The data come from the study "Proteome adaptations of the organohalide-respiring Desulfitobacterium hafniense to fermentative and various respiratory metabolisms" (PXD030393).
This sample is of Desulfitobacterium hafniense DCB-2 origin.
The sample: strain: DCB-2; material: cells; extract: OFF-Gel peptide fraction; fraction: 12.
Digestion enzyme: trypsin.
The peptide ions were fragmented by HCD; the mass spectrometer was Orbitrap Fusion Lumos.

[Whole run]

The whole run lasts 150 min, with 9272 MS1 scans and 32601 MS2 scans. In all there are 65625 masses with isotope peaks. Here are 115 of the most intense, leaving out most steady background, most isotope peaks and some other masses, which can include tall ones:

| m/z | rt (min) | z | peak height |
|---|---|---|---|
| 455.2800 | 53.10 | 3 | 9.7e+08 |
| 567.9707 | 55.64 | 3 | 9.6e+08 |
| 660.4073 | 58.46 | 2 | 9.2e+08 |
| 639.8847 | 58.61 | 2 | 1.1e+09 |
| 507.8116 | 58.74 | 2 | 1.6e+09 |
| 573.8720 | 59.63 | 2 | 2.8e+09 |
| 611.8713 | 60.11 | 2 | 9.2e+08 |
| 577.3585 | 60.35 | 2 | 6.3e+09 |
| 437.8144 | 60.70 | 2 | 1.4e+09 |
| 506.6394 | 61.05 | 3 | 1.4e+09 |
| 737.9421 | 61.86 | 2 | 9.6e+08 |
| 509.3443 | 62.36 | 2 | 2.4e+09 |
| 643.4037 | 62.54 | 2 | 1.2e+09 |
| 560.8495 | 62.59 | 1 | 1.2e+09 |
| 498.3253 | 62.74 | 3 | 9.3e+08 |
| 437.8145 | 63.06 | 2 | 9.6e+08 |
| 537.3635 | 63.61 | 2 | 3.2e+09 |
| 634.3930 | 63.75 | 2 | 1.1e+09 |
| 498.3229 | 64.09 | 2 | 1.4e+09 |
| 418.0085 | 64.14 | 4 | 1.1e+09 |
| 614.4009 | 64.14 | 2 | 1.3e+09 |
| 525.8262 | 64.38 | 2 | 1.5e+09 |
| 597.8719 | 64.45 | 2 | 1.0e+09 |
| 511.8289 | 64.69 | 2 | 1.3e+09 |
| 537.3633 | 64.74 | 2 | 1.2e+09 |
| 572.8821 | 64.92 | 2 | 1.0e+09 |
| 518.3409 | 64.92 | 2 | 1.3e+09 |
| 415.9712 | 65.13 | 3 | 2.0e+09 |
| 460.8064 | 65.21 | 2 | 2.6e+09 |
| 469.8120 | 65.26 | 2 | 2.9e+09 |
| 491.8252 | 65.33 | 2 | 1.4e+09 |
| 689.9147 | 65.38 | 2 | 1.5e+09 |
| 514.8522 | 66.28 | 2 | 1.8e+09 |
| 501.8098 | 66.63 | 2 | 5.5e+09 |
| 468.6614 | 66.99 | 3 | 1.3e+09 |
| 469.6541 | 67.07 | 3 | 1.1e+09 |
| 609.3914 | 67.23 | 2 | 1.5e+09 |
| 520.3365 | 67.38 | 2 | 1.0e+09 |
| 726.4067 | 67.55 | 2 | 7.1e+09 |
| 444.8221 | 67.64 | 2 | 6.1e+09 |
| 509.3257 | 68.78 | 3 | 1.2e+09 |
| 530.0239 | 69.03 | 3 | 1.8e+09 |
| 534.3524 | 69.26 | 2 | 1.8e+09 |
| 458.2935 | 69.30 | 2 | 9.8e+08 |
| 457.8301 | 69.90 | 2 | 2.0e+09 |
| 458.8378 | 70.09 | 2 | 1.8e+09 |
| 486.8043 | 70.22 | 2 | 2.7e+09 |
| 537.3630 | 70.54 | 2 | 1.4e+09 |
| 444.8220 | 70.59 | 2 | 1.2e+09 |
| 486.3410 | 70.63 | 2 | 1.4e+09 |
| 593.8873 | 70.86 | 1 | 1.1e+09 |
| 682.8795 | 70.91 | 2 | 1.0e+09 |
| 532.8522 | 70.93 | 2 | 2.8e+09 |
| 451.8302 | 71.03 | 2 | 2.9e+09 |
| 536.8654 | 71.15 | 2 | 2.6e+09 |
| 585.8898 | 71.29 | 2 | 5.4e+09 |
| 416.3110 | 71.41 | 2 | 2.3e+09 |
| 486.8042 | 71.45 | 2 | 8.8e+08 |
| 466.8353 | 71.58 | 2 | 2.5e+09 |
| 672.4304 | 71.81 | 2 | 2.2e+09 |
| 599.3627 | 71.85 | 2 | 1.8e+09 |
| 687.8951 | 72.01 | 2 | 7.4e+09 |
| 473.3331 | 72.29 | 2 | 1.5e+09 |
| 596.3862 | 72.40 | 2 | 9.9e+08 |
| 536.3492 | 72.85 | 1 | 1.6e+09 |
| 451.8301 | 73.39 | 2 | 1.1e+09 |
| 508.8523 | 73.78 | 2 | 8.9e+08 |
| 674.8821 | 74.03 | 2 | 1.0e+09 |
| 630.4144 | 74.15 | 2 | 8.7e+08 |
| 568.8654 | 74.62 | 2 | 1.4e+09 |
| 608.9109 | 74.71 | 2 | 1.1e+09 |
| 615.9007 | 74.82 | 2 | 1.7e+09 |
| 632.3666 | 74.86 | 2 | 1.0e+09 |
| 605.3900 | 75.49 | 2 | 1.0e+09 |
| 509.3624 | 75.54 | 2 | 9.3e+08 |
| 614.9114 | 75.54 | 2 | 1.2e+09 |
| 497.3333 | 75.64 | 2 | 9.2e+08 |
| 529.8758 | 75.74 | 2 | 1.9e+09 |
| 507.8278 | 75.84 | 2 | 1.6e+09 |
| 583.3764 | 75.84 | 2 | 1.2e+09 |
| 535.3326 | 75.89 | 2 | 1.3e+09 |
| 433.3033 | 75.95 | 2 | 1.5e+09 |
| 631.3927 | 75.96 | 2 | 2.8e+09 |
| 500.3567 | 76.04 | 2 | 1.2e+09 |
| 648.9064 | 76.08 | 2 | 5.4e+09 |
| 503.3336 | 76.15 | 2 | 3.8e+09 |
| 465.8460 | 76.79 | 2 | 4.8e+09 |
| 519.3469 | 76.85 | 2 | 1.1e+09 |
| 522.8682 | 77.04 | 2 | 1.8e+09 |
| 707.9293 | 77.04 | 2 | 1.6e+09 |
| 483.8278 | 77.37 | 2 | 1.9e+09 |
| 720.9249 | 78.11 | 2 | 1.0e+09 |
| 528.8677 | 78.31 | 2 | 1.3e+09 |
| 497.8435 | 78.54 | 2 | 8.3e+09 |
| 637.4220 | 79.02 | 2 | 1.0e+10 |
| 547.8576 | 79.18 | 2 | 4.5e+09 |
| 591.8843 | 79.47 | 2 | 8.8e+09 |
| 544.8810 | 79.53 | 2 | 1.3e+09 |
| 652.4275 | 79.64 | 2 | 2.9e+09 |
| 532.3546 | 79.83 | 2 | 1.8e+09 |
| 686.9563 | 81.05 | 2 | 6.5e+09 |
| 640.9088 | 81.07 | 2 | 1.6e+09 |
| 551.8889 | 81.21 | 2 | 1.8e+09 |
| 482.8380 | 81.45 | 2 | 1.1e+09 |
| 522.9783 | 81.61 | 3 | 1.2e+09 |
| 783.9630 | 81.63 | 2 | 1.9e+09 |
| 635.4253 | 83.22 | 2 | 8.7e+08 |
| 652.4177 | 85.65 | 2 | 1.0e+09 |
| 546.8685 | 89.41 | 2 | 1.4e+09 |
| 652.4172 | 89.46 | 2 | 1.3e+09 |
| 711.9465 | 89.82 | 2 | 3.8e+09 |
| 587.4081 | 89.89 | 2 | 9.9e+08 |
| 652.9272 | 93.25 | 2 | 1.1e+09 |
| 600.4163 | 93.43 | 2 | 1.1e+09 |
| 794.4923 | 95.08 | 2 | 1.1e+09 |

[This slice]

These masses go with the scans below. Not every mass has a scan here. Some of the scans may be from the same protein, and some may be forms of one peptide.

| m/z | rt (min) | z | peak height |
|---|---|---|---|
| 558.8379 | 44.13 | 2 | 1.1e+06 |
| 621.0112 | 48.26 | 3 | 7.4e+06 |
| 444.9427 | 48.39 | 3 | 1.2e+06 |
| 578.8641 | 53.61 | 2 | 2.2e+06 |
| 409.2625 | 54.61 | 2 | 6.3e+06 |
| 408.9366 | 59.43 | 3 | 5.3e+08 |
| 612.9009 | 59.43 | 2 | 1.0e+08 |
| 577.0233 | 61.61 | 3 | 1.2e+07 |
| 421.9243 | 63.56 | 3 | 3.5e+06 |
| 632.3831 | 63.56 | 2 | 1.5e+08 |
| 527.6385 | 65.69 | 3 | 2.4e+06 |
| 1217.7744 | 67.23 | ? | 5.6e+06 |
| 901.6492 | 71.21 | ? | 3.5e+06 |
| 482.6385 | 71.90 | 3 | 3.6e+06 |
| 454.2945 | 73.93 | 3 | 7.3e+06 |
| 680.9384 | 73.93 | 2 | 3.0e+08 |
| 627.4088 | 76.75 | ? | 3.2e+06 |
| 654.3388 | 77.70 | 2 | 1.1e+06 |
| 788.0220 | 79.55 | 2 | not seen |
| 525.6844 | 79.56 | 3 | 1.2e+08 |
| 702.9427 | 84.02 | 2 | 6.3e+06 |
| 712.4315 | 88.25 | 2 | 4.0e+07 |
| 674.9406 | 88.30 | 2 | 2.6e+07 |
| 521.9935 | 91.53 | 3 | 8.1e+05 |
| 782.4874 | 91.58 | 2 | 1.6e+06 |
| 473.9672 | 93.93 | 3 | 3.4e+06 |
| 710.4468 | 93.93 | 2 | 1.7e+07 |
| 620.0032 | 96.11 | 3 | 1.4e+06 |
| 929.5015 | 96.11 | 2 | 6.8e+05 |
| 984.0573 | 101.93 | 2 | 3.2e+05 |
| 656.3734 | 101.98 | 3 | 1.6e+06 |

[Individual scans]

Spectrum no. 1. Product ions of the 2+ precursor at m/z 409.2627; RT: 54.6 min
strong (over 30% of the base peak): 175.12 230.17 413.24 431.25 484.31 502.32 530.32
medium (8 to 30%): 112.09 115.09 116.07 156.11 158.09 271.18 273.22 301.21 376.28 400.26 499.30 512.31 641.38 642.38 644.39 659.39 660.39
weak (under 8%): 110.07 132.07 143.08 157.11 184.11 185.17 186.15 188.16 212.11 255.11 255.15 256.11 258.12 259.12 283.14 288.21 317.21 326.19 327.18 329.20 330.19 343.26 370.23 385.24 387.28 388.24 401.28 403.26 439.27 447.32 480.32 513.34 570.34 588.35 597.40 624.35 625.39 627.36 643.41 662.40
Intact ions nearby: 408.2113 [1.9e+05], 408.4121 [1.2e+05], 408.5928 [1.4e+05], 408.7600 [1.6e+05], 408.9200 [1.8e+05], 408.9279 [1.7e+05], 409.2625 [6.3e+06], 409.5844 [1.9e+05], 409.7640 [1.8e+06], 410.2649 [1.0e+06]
Best match: not identified

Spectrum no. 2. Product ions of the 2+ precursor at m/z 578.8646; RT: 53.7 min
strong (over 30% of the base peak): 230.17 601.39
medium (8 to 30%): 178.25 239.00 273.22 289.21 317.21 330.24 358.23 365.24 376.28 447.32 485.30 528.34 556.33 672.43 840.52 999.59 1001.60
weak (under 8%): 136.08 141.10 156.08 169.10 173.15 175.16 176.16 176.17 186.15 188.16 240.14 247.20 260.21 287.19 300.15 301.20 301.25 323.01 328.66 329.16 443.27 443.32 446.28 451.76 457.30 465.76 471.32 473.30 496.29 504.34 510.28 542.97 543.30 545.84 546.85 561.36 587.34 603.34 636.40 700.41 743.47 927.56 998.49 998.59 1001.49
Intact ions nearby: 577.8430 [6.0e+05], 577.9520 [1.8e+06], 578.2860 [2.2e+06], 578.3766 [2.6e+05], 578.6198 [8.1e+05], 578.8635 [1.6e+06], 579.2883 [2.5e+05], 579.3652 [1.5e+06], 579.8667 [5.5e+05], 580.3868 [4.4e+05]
Best match: (+229.16)-SPAAPGAK(+229.16)
How sure: 99%
Not ruled out: none close
Source protein: Electron transfer flavoprotein alpha/beta-subunit (Dhaf_2775, B8FX80)
Matched peaks: whole tag at 230.17, internal-PAA at 240.14, a1 at 289.21, y4 2+ at 301.20, b1 at 317.21, y1 at 376.28, y2 at 447.32, a3 at 457.30, b3 at 485.30, y3 at 504.34, a4 at 528.34, b4 at 556.33, y4 at 601.39, y5 at 672.43, y6 at 743.47, y7 at 840.52

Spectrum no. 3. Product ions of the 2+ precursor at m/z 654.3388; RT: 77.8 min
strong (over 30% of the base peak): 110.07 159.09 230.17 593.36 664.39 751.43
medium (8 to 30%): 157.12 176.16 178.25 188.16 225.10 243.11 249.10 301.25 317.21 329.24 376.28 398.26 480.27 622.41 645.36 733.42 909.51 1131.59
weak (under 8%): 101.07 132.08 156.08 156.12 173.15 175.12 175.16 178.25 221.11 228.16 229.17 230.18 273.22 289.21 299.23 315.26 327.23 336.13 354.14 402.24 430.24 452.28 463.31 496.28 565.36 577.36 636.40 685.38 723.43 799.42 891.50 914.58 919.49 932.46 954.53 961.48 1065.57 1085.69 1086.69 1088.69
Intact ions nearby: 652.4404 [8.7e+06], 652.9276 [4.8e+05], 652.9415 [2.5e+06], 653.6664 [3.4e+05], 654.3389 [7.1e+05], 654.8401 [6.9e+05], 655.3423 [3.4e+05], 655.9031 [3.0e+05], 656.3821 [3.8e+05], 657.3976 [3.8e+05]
Best match: (+229.16)-SYLASWQHS
How sure: 99%
Not ruled out: none close
Source protein: Adenosylhomocysteinase (ahcY, B8G010)
Matched peaks: Imm-Q at 101.07, Imm-H at 110.07, Imm-W at 159.09, y2-H2O at 225.10, whole tag at 230.17, y2 at 243.11, a1 at 289.21, b1 at 317.21, y3-NH3 at 354.14, a2 at 452.28, b2 at 480.27, a3 at 565.36, b3 at 593.36, a4 at 636.40, b4 at 664.39, a5 at 723.43, b5-H2O at 733.42, b5 at 751.43, b6-H2O at 919.49, b7 at 1065.57

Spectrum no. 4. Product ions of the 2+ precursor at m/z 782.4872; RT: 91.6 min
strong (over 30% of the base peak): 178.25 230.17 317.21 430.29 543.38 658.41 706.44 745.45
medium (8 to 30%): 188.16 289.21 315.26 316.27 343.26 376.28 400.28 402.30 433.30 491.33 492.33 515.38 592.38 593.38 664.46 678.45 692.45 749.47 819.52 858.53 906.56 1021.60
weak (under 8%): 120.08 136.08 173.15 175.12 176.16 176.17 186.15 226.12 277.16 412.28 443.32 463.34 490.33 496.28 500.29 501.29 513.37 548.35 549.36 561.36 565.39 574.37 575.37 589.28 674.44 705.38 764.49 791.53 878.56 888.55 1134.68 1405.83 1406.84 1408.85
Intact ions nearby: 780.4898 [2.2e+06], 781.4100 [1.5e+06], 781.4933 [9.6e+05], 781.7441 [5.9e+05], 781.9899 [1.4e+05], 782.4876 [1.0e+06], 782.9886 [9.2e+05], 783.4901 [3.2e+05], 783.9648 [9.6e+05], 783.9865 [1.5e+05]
Best match: (+229.16)-SLIYLSPQGK(+229.16)
How sure: 99%
Not ruled out: none close
Source protein: Transcriptional regulator, MarR family (Dhaf_2650, B8FW64)
Matched peaks: Imm-Y at 136.08, internal-PQ at 226.12, whole tag at 230.17, internal-IY at 277.16, a1 at 289.21, b1 at 317.21, y1 at 376.28, a2 at 402.30, b2-H2O at 412.28, b2 at 430.29, y2 at 433.30, a3 at 515.38, b3 at 543.38, y3 at 561.36, y4 at 658.41, a4 at 678.45, b4 at 706.44, y5 at 745.45, a5 at 791.53, b5 at 819.52, y6 at 858.53, a6 at 878.56, b6-H2O at 888.55, b6 at 906.56, y7 at 1021.60, y8 at 1134.68

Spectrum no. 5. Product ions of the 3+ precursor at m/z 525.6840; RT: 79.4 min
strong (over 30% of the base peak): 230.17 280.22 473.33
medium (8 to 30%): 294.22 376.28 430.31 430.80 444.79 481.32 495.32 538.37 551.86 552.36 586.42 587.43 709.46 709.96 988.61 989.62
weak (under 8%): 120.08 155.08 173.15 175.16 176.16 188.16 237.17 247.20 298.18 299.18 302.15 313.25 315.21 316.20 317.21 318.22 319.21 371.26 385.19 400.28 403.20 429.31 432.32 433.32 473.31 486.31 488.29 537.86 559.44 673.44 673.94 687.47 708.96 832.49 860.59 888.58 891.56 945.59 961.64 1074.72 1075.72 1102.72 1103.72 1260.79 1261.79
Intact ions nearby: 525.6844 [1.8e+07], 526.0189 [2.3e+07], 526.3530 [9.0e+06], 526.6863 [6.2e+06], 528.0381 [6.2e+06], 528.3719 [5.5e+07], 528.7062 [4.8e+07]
Best match: (+229.16)-K(+229.16)PGFTLPK(+229.16)
How sure: 99%
Not ruled out: none close
Source protein: Formylmethanofuran dehydrogenase subunit E region (Dhaf_0346, B8G1P0)
Matched peaks: Imm-F at 120.08, internal-PG at 155.08, whole tag at 230.17, y2 2+ at 237.17, b1 2+ at 294.22, internal-PGF at 302.15, b3 2+ at 371.26, y1 at 376.28, internal-PGFT at 403.20, b4 2+ at 444.79, y2 at 473.33, b5-H2O 2+ at 486.31, b5 2+ at 495.32, b6 2+ at 551.86, b6 2+ iso1 at 552.36, a1 at 559.44, y3 at 586.42, b1 at 587.43, y4 at 687.47, a4 at 860.59, b4 at 888.58, y6 at 891.56, y7 at 988.61, a6 at 1074.72, a6 iso1 at 1075.72, b6 at 1102.72, b6 iso1 at 1103.72

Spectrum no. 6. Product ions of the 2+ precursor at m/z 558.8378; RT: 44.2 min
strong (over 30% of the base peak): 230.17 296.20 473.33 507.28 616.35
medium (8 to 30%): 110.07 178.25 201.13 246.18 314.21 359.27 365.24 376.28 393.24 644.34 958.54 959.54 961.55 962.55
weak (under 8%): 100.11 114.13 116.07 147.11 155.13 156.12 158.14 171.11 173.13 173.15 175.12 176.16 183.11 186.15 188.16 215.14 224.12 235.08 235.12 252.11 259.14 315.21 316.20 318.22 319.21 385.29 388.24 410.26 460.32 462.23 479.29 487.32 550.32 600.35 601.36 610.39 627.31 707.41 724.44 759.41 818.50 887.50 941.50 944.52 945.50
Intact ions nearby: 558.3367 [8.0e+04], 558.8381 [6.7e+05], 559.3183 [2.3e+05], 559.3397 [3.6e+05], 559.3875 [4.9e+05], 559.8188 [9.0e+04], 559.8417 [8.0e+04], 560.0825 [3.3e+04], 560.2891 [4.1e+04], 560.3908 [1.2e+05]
Best match: none found

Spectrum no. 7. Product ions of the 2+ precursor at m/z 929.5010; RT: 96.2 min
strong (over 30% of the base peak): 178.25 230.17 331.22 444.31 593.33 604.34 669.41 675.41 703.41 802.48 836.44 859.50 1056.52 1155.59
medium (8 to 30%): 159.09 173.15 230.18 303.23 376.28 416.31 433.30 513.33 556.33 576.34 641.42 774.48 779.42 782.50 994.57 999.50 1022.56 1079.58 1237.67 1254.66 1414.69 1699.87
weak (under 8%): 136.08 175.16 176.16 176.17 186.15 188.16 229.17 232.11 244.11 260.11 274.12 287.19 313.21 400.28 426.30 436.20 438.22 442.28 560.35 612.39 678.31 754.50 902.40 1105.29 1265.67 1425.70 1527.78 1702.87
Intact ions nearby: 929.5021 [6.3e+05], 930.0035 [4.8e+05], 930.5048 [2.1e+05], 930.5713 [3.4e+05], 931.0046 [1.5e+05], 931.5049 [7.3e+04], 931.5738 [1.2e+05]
Best match: (+229.16)-TIC(+57.02)VVGYGWC(+57.02)GK(+229.16)
How sure: 99%
Not ruled out: none close
Source protein: Adenosylhomocysteinase (ahcY, B8G010)
Matched peaks: Imm-Y at 136.08, Imm-W at 159.09, whole tag at 230.17, internal-C(+57.02)V-CO at 232.11, internal-GW at 244.11, internal-C(+57.02)V at 260.11, internal-IC(+57.02) at 274.12, a1 at 303.23, b1 at 331.22, y1 at 376.28, a2 at 416.31, b2-H2O at 426.30, y2 at 433.30, b2 at 444.31, a3 at 576.34, y3 at 593.33, b3 at 604.34, a4 at 675.41, b4 at 703.41, a5 at 774.48, y4 at 779.42, b5 at 802.48, y5 at 836.44, b6 at 859.50, a7 at 994.57, y6 at 999.50, b7 at 1022.56, y7 at 1056.52, b8 at 1079.58, y8 at 1155.59, a9 at 1237.67, y9 at 1254.66, b9 at 1265.67, y10 at 1414.69, b10 at 1425.70, y11 at 1527.78

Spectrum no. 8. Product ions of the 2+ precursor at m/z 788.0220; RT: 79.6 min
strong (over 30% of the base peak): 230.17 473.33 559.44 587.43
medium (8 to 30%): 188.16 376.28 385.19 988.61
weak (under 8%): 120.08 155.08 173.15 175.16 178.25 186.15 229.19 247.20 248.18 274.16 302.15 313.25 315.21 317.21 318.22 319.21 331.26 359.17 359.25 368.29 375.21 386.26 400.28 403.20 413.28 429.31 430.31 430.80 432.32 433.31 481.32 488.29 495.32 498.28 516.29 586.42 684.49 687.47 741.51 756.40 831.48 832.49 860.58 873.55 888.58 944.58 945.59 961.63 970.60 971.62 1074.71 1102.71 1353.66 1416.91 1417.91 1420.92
The same neutral mass as scan 5, at another charge and at about the same time. The peaks in common include scan 5's b4, b5 2+, b6, y1, y2, y3, y4 and y7.
Best match: (+229.16)-K(+229.16)PGFTLPK(+229.16)
How sure: 99%
Not ruled out: none close
Source protein: Formylmethanofuran dehydrogenase subunit E region (Dhaf_0346, B8G1P0)
Matched peaks: Imm-F at 120.08, internal-PG at 155.08, whole tag at 230.17, internal-PGF at 302.15, y1-NH3 at 359.25, y1 at 376.28, internal-PGFT at 403.20, y2 at 473.33, b5 2+ at 495.32, internal-PGFTL at 516.29, a1 at 559.44, y3 at 586.42, b1 at 587.43, b2 at 684.49, y4 at 687.47, b3 at 741.51, a4 at 860.58, y6-H2O at 873.55, b4 at 888.58, y7-H2O at 970.60, b5-H2O at 971.62, y7 at 988.61, a6 at 1074.71, b6 at 1102.71

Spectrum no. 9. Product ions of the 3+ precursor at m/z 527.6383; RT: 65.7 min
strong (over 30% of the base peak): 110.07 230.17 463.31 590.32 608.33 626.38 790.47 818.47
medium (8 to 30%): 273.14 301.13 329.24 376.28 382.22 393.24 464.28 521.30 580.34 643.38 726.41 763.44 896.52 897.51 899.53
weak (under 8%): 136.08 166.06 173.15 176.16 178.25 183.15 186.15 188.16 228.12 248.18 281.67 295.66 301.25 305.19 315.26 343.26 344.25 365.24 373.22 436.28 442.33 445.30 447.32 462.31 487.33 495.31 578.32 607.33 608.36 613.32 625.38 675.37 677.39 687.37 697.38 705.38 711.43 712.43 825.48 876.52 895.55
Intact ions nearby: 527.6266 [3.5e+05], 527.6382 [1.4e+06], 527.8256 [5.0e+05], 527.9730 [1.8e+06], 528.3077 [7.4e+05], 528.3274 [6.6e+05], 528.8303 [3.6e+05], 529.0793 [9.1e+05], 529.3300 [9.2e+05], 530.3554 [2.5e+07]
Best match: (+229.16)-YAGSPIHYSK(+229.16)
How sure: 99%
Not ruled out: none close
Source protein: Nuclease SbcCD subunit D (sbcD, B8FW37)
Matched peaks: Imm-H at 110.07, Imm-Y at 136.08, whole tag at 230.17, internal-HY-CO at 273.14, internal-HY at 301.13, a1 at 365.24, y4-H2O 2+ at 373.22, y1 at 376.28, y4 2+ at 382.22, b1 at 393.24, a2 at 436.28, y2-H2O at 445.30, y2 at 463.31, b2 at 464.28, b3 at 521.30, a4 at 580.34, b4-H2O at 590.32, b4 at 608.33, y3-H2O at 608.36, y3 at 626.38, a5 at 677.39, b5-H2O at 687.37, b5 at 705.38, y4 at 763.44, a6 at 790.47, b6 at 818.47, y5 at 876.52

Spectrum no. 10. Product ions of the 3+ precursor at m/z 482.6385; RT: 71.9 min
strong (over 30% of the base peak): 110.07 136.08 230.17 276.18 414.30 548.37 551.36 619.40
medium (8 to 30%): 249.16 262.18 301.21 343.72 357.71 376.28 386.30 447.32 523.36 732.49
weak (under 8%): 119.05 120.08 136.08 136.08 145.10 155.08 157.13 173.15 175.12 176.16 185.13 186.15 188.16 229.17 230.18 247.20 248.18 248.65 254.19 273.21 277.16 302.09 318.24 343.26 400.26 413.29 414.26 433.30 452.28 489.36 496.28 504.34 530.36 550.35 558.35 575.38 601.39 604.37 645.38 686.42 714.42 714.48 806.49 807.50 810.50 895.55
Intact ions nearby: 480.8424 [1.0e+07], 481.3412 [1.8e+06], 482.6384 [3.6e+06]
Best match: (+229.16)-ALHYLATAK(+229.16)
How sure: 99%
Not ruled out: none close
Source protein: Adenosylhomocysteinase (ahcY, B8G010)
Matched peaks: Imm-H at 110.07, Imm-Y at 136.08, internal-LA-CO at 157.13, internal-LA at 185.13, whole tag at 230.17, internal-YL-CO at 249.16, a1 at 273.21, b3 2+ at 276.18, internal-YL at 277.16, b1 at 301.21, b4 2+ at 357.71, y1 at 376.28, a2 at 386.30, b5 2+ at 414.26, b2 at 414.30, y2 at 447.32, a3 at 523.36, y3-H2O at 530.36, y3 at 548.37, b3 at 551.36, y4-H2O at 601.39, y4 at 619.40, a4 at 686.42, b4 at 714.42, y5-H2O at 714.48, y5 at 732.49, y6 at 895.55

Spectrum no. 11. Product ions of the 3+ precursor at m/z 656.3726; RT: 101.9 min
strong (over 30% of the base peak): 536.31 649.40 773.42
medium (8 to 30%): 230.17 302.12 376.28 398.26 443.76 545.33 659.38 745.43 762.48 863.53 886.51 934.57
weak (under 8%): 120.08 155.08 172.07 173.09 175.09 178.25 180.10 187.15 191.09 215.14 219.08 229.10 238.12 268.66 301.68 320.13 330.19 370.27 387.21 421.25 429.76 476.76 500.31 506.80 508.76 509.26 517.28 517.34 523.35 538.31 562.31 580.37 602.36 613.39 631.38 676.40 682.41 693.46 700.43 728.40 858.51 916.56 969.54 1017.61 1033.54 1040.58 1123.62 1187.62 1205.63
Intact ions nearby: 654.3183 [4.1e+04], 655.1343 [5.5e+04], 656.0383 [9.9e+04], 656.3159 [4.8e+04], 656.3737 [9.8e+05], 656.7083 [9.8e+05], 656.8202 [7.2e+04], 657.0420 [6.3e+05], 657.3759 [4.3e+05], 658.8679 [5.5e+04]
Best match: (+229.16)-PAFGGNIM(+15.99)ATILC(+57.02)K(+229.16)
How sure: 99%
Not ruled out: none close
Source protein: Electron transfer flavoprotein alpha/beta-subunit (Dhaf_2775, B8FX80)
Matched peaks: Imm-F at 120.08, internal-AT-H2O at 155.08, internal-GN at 172.07, internal-AT at 173.09, internal-TI-CO at 187.15, internal-M(+15.99)A-CO at 191.09, internal-TI at 215.14, internal-M(+15.99)A at 219.08, internal-GGN at 229.10, whole tag at 230.17, y2 2+ at 268.66, internal-M(+15.99)AT-H2O at 302.12, internal-M(+15.99)AT at 320.13, a2 at 370.27, y1 at 376.28, b2 at 398.26, a3 at 517.34, y2 at 536.31, b3 at 545.33, b4 at 602.36, y3-H2O at 631.38, y3 at 649.40, b5 at 659.38, a6 at 745.43, y4 at 762.48, b6 at 773.42, a7 at 858.51, y5 at 863.53, b7 at 886.51, y6-H2O at 916.56, y6 at 934.57, b8-CH4SO at 969.54, y7-CH4SO at 1017.61, b8 at 1033.54, b9-CH4SO at 1040.58, b10-H2O at 1187.62, b10 at 1205.63

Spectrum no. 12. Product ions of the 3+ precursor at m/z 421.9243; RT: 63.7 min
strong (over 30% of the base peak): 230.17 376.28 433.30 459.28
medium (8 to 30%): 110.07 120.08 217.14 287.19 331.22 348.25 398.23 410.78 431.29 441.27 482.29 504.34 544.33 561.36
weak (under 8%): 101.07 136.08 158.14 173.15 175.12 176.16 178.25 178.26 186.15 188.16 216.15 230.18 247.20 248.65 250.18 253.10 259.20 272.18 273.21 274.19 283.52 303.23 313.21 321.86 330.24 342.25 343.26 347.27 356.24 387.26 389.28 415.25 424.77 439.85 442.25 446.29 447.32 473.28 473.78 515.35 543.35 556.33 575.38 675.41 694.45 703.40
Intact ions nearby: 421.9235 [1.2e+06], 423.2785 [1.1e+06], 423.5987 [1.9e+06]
Best match: (+229.16)-TQPFQGK(+229.16)
How sure: 99%
Not ruled out: none close
Source protein: Adenosylhomocysteinase (ahcY, B8G010)
Matched peaks: Imm-Q at 101.07, Imm-F at 120.08, whole tag at 230.17, a1 at 303.23, b1 at 331.22, y1 at 376.28, a2 at 431.29, y2 at 433.30, b2-H2O at 441.27, b2-NH3 at 442.25, b2 at 459.28, y3-H2O at 543.35, y3-NH3 at 544.33, b3 at 556.33, y3 at 561.36, a4 at 675.41, b4 at 703.40

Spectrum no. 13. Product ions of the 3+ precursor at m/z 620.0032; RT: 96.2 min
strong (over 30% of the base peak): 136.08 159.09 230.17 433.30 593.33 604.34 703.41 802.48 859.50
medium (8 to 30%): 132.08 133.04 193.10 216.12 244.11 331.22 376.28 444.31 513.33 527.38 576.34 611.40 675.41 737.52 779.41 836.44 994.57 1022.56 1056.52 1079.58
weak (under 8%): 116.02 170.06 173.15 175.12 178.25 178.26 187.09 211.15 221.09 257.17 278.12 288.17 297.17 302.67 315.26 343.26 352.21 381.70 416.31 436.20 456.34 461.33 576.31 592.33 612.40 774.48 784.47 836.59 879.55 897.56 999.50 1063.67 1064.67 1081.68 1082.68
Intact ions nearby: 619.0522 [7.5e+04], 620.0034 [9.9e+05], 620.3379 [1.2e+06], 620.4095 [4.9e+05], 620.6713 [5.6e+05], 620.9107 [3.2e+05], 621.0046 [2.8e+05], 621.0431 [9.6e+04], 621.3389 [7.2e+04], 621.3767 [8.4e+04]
Same neutral mass as scan 7, in a different charge state and at about the same time. Shared peaks include that scan's b8, y1, y2, y3, y4, y5, y6 and y7.
Best match: (+229.16)-TIC(+57.02)VVGYGWC(+57.02)GK(+229.16)
How sure: 99%
Not ruled out: none close
Source protein: Adenosylhomocysteinase (ahcY, B8G010)
Matched peaks: Imm-C(cam) at 133.04, Imm-Y at 136.08, Imm-W at 159.09, internal-GY-CO at 193.10, internal-GW-CO at 216.12, internal-GY at 221.09, whole tag at 230.17, internal-GW at 244.11, internal-GYG at 278.12, y3 2+ at 297.17, b1 at 331.22, y1 at 376.28, y4-NH3 2+ at 381.70, a2 at 416.31, y2 at 433.30, b2 at 444.31, y3-NH3 at 576.31, a3 at 576.34, y3 at 593.33, b3 at 604.34, a4 at 675.41, b4 at 703.41, a5 at 774.48, y4 at 779.41, b5-H2O at 784.47, b5 at 802.48, y5 at 836.44, b6 at 859.50, a7 at 994.57, y6 at 999.50, b7 at 1022.56, y7 at 1056.52, b8 at 1079.58

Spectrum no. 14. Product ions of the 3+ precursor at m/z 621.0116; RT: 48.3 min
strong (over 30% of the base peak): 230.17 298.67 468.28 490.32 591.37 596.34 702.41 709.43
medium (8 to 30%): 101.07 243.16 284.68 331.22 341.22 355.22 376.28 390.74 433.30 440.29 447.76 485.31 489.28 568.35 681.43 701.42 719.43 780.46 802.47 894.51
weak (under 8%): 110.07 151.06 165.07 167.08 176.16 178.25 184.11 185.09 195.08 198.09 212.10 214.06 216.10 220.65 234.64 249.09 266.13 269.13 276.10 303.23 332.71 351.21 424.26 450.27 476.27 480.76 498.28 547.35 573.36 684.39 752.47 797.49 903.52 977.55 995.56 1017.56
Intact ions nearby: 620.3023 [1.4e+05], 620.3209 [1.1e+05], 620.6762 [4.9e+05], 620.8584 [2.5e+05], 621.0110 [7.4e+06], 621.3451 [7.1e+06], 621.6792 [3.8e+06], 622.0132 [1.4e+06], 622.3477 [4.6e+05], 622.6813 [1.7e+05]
Best match: (+229.16)-THQIANTM(+15.99)QTGGK(+229.16)
How sure: 99%
Not ruled out: none close
Source protein: Twitching motility protein (Dhaf_3527, B8FQ84)
Matched peaks: Imm-Q at 101.07, Imm-H at 110.07, internal-NT-H2O at 198.09, internal-NT at 216.10, whole tag at 230.17, b2 2+ at 234.64, internal-TM(+15.99) at 249.09, internal-HQ at 266.13, internal-M(+15.99)Q at 276.10, b3 2+ at 298.67, a1 at 303.23, b1 at 331.22, y5-H2O 2+ at 351.21, b4 2+ at 355.22, y1 at 376.28, b5 2+ at 390.74, y2 at 433.30, a2 at 440.29, b6 2+ at 447.76, b2-H2O at 450.27, b2 at 468.28, b7-H2O 2+ at 489.28, y3 at 490.32, b7 2+ at 498.28, a3 at 568.35, y4-H2O at 573.36, y4 at 591.37, b3 at 596.34, a4 at 681.43, y5-H2O at 701.42, y5-NH3 at 702.41, b4 at 709.43, y5 at 719.43, a5 at 752.47, b5 at 780.46, y6-CH4SO at 802.47, b6 at 894.51, y7-CH4SO at 903.52, b7-H2O at 977.55, b7 at 995.56, y8-CH4SO at 1017.56

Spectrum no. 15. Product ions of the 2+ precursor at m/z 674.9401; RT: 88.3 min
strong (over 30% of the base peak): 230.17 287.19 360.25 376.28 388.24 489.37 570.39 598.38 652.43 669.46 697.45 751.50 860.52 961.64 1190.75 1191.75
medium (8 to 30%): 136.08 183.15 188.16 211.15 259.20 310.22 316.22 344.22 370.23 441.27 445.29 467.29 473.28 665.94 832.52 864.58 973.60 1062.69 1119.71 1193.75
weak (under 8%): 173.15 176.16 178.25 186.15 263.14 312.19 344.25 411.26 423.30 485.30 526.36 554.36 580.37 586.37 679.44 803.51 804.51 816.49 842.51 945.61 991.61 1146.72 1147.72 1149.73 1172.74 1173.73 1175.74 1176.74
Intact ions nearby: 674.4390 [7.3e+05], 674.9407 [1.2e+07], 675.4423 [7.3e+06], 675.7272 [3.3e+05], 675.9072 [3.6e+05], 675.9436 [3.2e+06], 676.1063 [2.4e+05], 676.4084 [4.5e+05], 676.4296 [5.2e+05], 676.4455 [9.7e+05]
Best match: (+229.16)-GTPIVYIK(+229.16)
How sure: 99%
Not ruled out: none close
Source protein: Coenzyme F420:L-glutamate ligase-like domain-containing protein (Dhaf_4913, B8G0H1)
Matched peaks: Imm-Y at 136.08, internal-PI-CO at 183.15, internal-PI at 211.15, whole tag at 230.17, a1 at 259.20, internal-VY at 263.14, b1 at 287.19, internal-PIV at 310.22, internal-TPI at 312.19, a2 at 360.25, b2-H2O at 370.23, y1 at 376.28, b2 at 388.24, internal-TPIV at 411.26, b3-H2O at 467.29, internal-PIVY at 473.28, b3 at 485.30, y2 at 489.37, a4 at 570.39, b4-H2O at 580.37, internal-PIVYI at 586.37, b4 at 598.38, y3 at 652.43, parent-H2O 2+ at 665.94, a5 at 669.46, b5-H2O at 679.44, b5 at 697.45, y4 at 751.50, a6 at 832.52, b6-H2O at 842.51, b6 at 860.52, y5 at 864.58, a7 at 945.61, y6 at 961.64, b7 at 973.60, y7 at 1062.69

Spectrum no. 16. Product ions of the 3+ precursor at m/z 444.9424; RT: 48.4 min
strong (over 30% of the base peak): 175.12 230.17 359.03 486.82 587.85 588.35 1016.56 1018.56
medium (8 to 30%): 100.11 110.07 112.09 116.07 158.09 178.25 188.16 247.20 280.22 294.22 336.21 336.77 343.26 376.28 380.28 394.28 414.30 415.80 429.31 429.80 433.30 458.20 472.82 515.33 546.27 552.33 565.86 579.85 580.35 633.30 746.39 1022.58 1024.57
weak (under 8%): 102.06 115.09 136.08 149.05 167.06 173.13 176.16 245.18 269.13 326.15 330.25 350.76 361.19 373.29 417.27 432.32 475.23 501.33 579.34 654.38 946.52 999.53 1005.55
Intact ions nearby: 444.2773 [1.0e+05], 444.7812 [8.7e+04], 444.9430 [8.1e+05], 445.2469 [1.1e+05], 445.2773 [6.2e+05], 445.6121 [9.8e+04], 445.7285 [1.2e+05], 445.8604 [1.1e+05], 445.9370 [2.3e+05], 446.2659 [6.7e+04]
Best match: (+229.16)-K(+229.16)LSANGER
How sure: 99%
Not ruled out: none close
Source protein: Nuclease SbcCD subunit D (sbcD, B8FW37)
Matched peaks: Imm-E at 102.06, Imm-R-NH3 at 112.09, y1-NH3 at 158.09, y1 at 175.12, whole tag at 230.17, b1 2+ at 294.22, b2 2+ at 350.76, y3 at 361.19, b3 2+ at 394.28, b4 2+ at 429.80, y4-NH3 at 458.20, y4 at 475.23, b5 2+ at 486.82, b6 2+ at 515.33, y5 at 546.27, b7 2+ at 579.85, b7 2+ iso1 at 580.35, y6 at 633.30, y7 at 746.39

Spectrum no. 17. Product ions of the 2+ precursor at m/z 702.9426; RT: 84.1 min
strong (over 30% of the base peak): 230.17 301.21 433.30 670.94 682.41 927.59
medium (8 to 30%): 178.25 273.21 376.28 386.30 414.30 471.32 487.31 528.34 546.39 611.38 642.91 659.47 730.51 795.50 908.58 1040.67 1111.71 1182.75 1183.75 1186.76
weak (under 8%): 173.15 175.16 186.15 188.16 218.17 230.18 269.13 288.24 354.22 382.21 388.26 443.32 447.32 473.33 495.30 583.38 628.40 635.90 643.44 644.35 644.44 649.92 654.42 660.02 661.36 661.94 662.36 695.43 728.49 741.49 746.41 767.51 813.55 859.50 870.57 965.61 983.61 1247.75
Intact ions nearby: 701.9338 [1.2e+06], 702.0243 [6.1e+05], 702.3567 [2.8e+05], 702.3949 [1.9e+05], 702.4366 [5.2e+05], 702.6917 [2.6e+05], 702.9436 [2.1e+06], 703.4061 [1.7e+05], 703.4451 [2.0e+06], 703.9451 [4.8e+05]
Best match: (+229.16)-AIGGM(+15.99)AILGK(+229.16)
How sure: 99%
Not ruled out: none close
Source protein: Glycosyl transferase group 1 (Dhaf_4176, B8FTU2)
Matched peaks: whole tag at 230.17, a1 at 273.21, b1 at 301.21, y1 at 376.28, a2 at 386.30, b2 at 414.30, y2 at 433.30, a3 at 443.32, b3 at 471.32, b4 at 528.34, y3 at 546.39, b5-CH4SO at 611.38, y4 at 659.47, parent-CH4SO 2+ at 670.94, b6-CH4SO at 682.41, y5 at 730.51, b6 at 746.41, b7-CH4SO at 795.50, y6-CH4SO at 813.55, b7 at 859.50, y7-CH4SO at 870.57, b8-CH4SO at 908.58, y8-CH4SO at 927.59, b9-CH4SO at 965.61, y9-CH4SO at 1040.67

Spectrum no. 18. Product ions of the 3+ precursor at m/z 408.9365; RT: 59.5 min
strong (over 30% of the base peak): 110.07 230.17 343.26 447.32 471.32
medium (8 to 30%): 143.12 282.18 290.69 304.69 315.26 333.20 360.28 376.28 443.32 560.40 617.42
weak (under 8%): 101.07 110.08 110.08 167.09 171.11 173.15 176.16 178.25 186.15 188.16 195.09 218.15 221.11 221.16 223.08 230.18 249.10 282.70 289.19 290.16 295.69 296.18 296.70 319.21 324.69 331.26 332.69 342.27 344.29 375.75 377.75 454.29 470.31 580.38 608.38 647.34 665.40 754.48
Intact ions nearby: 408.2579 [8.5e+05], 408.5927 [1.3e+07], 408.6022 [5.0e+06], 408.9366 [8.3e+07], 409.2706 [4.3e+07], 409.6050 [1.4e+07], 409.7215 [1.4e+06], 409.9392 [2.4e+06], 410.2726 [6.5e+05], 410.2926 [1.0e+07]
Best match: (+229.16)-LQHGLAK(+229.16)
How sure: 99%
Not ruled out: none close
Source protein: Electron transfer flavoprotein alpha/beta-subunit (Dhaf_2775, B8FX80)
Matched peaks: Imm-Q at 101.07, Imm-H at 110.07, internal-GL-CO at 143.12, internal-HG-CO at 167.09, internal-GL at 171.11, internal-HG at 195.09, whole tag at 230.17, b3-H2O 2+ at 295.69, b3-NH3 2+ at 296.18, b3 2+ at 304.69, a1 at 315.26, b4-NH3 2+ at 324.69, b4 2+ at 333.20, b1 at 343.26, y1 at 376.28, y5 2+ at 377.75, a2 at 443.32, y2 at 447.32, b2-NH3 at 454.29, b2 at 471.32, y3 at 560.40, a3 at 580.38, b3 at 608.38, y4 at 617.42, b4 at 665.40, y5 at 754.48

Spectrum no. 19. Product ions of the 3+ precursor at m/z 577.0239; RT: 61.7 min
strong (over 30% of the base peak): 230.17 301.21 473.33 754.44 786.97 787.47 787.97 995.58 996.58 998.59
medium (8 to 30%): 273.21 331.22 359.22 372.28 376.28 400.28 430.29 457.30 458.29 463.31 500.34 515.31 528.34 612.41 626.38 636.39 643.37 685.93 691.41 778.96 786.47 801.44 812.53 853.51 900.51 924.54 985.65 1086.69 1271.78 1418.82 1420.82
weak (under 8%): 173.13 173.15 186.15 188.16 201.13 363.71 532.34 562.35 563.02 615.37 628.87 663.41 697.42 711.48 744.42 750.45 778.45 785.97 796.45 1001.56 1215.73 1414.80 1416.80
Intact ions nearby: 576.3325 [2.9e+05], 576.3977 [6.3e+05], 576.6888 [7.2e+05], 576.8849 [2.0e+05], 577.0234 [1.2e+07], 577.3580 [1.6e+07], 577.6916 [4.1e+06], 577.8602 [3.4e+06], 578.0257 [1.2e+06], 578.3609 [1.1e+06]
Best match: (+229.16)-Q(+0.98)VGQTGVTVRPK(+229.16)
How sure: 99%
Not ruled out: none close
Source protein: Electron transfer flavoprotein alpha/beta-subunit (Dhaf_2775, B8FX80)
Matched peaks: whole tag at 230.17, a1 at 331.22, b1 at 359.22, y1 at 376.28, a2 at 430.29, b2 at 458.29, y2 at 473.33, b3 at 515.31, y3-NH3 at 612.41, a4 at 615.37, b10 2+ at 628.87, y10 2+ at 636.39, b4 at 643.37, y11 2+ at 685.93, y4-NH3 at 711.48, b5 at 744.42, b6 at 801.44, y5-NH3 at 812.53, b7 at 900.51, y7 at 985.65, b8 at 1001.56, y8 at 1086.69, y10 at 1271.78

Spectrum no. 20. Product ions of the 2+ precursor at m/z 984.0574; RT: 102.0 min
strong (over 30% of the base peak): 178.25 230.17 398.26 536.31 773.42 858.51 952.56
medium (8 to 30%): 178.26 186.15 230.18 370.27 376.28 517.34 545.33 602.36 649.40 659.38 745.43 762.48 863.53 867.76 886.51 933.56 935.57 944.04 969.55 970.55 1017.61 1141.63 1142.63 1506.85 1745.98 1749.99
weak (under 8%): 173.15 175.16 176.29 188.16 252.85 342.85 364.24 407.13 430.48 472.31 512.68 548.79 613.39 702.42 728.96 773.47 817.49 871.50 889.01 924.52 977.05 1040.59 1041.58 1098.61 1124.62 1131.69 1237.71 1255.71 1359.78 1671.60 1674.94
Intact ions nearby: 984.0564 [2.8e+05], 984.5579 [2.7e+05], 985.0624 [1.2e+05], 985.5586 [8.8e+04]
Same neutral mass as scan 11, in a different charge state and at about the same time. Shared peaks include scan 11's b5, b6, b7, y1, y2, y3, y4 and y5.
Best match: (+229.16)-PAFGGNIM(+15.99)ATILC(+57.02)K(+229.16)
How sure: 99%
Not ruled out: none close
Source protein: Electron transfer flavoprotein alpha/beta-subunit (Dhaf_2775, B8FX80)
Matched peaks: whole tag at 230.17, a2 at 370.27, y1 at 376.28, b2 at 398.26, a3 at 517.34, y2 at 536.31, b3 at 545.33, b4 at 602.36, y3 at 649.40, b5 at 659.38, a6 at 745.43, y4 at 762.48, b6 at 773.42, a7 at 858.51, y5 at 863.53, b7 at 886.51, b8-CH4SO at 969.55, y7-CH4SO at 1017.61, b9-CH4SO at 1040.59, b9-CH4SO iso1 at 1041.58, b10-CH4SO at 1141.63, b10-CH4SO iso1 at 1142.63

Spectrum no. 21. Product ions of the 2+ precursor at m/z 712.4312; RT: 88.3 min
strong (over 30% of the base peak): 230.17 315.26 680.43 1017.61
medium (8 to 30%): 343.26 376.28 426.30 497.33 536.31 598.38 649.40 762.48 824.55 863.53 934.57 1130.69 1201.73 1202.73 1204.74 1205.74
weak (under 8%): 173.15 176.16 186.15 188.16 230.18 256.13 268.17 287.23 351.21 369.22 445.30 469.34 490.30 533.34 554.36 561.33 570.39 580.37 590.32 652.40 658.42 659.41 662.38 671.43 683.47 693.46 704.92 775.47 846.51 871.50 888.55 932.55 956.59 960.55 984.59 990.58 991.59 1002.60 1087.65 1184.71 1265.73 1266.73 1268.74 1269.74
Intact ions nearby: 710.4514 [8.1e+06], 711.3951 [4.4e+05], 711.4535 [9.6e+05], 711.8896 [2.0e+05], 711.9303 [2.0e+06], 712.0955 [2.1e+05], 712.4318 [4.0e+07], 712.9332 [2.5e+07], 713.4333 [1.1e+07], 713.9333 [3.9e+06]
Compared with scan 11, the neutral mass is about 543.25 Da lighter. Recurring here: that scan's y1, y2, y3, y4, y5 and y6. Moved by the same mass: scan 11's b7 to 343.26 (b1 here), b8 to 490.30 (b2 here), b10 to 662.38 (b4 here).
Best match: (+229.16)-IM(+15.99)ATILC(+57.02)K(+229.16)
How sure: 99%
Not ruled out: none close
Source protein: Electron transfer flavoprotein alpha/beta-subunit (Dhaf_2775, B8FX80)
Matched peaks: whole tag at 230.17, a1 at 315.26, b1 at 343.26, y1 at 376.28, b2-CH4SO at 426.30, b2 at 490.30, b3-CH4SO at 497.33, a3 at 533.34, y2 at 536.31, b3 at 561.33, b4-CH4SO at 598.38, y3 at 649.40, b4 at 662.38, parent-CH4SO 2+ at 680.43, y4 at 762.48, b5 at 775.47, b6-CH4SO at 824.55, y5-NH3 at 846.51, y5 at 863.53, b6 at 888.55, y6 at 934.57, b7-CH4SO at 984.59, y7-CH4SO at 1017.61

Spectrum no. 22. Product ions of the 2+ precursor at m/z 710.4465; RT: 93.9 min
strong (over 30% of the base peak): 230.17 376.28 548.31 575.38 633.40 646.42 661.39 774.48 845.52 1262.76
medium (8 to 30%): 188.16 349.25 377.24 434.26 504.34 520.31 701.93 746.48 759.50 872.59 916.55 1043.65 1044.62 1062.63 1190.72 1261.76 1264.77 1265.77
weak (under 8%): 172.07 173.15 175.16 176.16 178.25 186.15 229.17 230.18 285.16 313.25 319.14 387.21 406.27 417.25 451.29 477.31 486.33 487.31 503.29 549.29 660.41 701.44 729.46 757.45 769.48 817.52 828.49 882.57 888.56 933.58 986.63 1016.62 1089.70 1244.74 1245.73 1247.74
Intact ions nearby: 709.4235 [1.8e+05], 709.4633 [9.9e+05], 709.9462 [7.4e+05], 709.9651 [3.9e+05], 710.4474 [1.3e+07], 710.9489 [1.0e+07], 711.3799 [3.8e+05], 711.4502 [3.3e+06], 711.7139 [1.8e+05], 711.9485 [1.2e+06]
Best match: (+229.16)-FGNLLAAQK(+229.16)
How sure: 99%
Not ruled out: none close
Source protein: Aluminium resistance family protein (Dhaf_2723, B8FWD7)
Matched peaks: internal-GN at 172.07, whole tag at 230.17, internal-GNL at 285.16, a1 at 349.25, y1 at 376.28, b1 at 377.24, a2 at 406.27, b2 at 434.26, y2-H2O at 486.33, y2-NH3 at 487.31, y2 at 504.34, a3 at 520.31, b3 at 548.31, y3 at 575.38, a4 at 633.40, y4 at 646.42, b4 at 661.39, parent-H2O 2+ at 701.44, parent-NH3 2+ at 701.93, a5 at 746.48, b5-NH3 at 757.45, y5 at 759.50, b5 at 774.48, a6 at 817.52, b6-NH3 at 828.49, b6 at 845.52, y6 at 872.59, a7 at 888.56, b7 at 916.55, y7 at 986.63, a8 at 1016.62, y8 at 1043.65, b8 at 1044.62

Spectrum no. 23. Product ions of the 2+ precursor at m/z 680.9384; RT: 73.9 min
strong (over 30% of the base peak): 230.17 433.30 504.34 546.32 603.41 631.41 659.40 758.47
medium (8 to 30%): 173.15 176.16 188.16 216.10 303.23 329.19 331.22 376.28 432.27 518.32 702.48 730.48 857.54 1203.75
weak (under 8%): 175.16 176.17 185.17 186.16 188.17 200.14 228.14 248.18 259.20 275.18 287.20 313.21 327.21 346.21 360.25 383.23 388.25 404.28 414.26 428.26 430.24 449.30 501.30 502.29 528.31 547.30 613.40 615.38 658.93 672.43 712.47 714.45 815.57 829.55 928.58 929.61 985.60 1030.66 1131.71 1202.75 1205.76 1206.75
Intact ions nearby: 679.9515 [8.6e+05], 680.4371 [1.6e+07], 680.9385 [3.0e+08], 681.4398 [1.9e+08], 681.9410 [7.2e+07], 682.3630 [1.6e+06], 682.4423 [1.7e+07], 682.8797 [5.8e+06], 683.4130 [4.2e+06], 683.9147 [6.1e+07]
Best match: (+229.16)-TTNLVVAGK(+229.16)
How sure: 99%
Not ruled out: none close
Source protein: Adenosylhomocysteinase (ahcY, B8G010)
Matched peaks: internal-NL-CO at 200.14, internal-TN at 216.10, internal-NL at 228.14, whole tag at 230.17, a1 at 303.23, internal-NLV at 327.21, internal-TNL at 329.19, b1 at 331.22, y1 at 376.28, a2 at 404.28, b2-H2O at 414.26, internal-TNLV at 428.26, b2 at 432.27, y2 at 433.30, y3 at 504.34, a3 at 518.32, b3-H2O at 528.31, b3 at 546.32, y4 at 603.41, a4 at 631.41, b4 at 659.40, parent-NH3 2+ at 672.43, y5 at 702.48, a5 at 730.48, b5 at 758.47, y6 at 815.57, a6 at 829.55, b6 at 857.54, b7 at 928.58, y7 at 929.61, b8 at 985.60, y8 at 1030.66

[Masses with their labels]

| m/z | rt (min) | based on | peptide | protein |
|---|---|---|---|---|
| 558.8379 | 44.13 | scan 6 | unassigned | - |
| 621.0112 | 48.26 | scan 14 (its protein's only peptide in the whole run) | (+229.16)-THQIANTM(+15.99)QTGGK(+229.16) | Twitching motility protein (B8FQ84) (rests on one peptide) |
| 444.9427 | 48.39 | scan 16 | (+229.16)-K(+229.16)LSANGER | sbcD |
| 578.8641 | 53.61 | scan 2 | (+229.16)-SPAAPGAK(+229.16) | Electron transfer flavoprotein alpha/beta-subunit (B8FX80) |
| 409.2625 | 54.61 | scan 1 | unassigned | - |
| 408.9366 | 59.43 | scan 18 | (+229.16)-LQHGLAK(+229.16) | Electron transfer flavoprotein alpha/beta-subunit (B8FX80) |
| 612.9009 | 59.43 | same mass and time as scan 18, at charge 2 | (+229.16)-LQHGLAK(+229.16) | Electron transfer flavoprotein alpha/beta-subunit (B8FX80) |
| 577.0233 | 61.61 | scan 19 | (+229.16)-Q(+0.98)VGQTGVTVRPK(+229.16) | Electron transfer flavoprotein alpha/beta-subunit (B8FX80) |
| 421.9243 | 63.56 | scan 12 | (+229.16)-TQPFQGK(+229.16) | ahcY |
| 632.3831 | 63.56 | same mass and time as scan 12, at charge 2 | (+229.16)-TQPFQGK(+229.16) | ahcY |
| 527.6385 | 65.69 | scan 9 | (+229.16)-YAGSPIHYSK(+229.16) | sbcD |
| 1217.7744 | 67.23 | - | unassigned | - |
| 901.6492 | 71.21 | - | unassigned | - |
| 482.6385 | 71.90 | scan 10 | (+229.16)-ALHYLATAK(+229.16) | ahcY |
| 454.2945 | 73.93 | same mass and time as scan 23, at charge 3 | (+229.16)-TTNLVVAGK(+229.16) | ahcY |
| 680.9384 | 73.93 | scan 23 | (+229.16)-TTNLVVAGK(+229.16) | ahcY |
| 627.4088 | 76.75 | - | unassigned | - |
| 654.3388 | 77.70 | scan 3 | (+229.16)-SYLASWQHS | ahcY |
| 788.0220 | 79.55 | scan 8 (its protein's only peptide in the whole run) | (+229.16)-K(+229.16)PGFTLPK(+229.16) | Formylmethanofuran dehydrogenase subunit E region (B8G1P0) (rests on one peptide) |
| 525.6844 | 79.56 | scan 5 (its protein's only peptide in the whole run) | (+229.16)-K(+229.16)PGFTLPK(+229.16) | Formylmethanofuran dehydrogenase subunit E region (B8G1P0) (rests on one peptide) |
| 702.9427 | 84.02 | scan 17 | (+229.16)-AIGGM(+15.99)AILGK(+229.16) | Glycosyl transferase group 1 (B8FTU2) |
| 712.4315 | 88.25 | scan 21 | (+229.16)-IM(+15.99)ATILC(+57.02)K(+229.16) | Electron transfer flavoprotein alpha/beta-subunit (B8FX80) |
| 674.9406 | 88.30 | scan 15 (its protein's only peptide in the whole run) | (+229.16)-GTPIVYIK(+229.16) | Coenzyme F420:L-glutamate ligase-like domain-containing protein (B8G0H1) (rests on one peptide) |
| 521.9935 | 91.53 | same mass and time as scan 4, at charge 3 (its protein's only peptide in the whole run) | (+229.16)-SLIYLSPQGK(+229.16) | Transcriptional regulator, MarR family (B8FW64) (rests on one peptide) |
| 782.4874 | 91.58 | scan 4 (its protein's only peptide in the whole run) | (+229.16)-SLIYLSPQGK(+229.16) | Transcriptional regulator, MarR family (B8FW64) (rests on one peptide) |
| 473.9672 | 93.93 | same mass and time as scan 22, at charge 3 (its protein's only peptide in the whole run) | (+229.16)-FGNLLAAQK(+229.16) | Aluminium resistance family protein (B8FWD7) (rests on one peptide) |
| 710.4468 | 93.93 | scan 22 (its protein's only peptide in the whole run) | (+229.16)-FGNLLAAQK(+229.16) | Aluminium resistance family protein (B8FWD7) (rests on one peptide) |
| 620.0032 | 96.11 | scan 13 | (+229.16)-TIC(+57.02)VVGYGWC(+57.02)GK(+229.16) | ahcY |
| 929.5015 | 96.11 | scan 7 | (+229.16)-TIC(+57.02)VVGYGWC(+57.02)GK(+229.16) | ahcY |
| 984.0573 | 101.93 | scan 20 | (+229.16)-PAFGGNIM(+15.99)ATILC(+57.02)K(+229.16) | Electron transfer flavoprotein alpha/beta-subunit (B8FX80) |
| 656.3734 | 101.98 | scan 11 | (+229.16)-PAFGGNIM(+15.99)ATILC(+57.02)K(+229.16) | Electron transfer flavoprotein alpha/beta-subunit (B8FX80) |

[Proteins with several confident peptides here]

- Scans 2, 11, 18, 19, 20 and 21: 5 peptides of Electron transfer flavoprotein alpha/beta-subunit (Dhaf_2775, B8FX80). These scans cover residues 74-81, 231-244, 350-361 and 422-428 of its 428 residues.
- Scans 3, 7, 10, 12, 13 and 23: 5 peptides of Adenosylhomocysteinase (ahcY, B8G010). These scans cover residues 50-56, 211-231, 373-381 and 420-428 of its 428 residues.
- Scans 9 and 16: 2 peptides of Nuclease SbcCD subunit D (sbcD, B8FW37). These scans cover residues 69-76 and 252-261 of its 409 residues.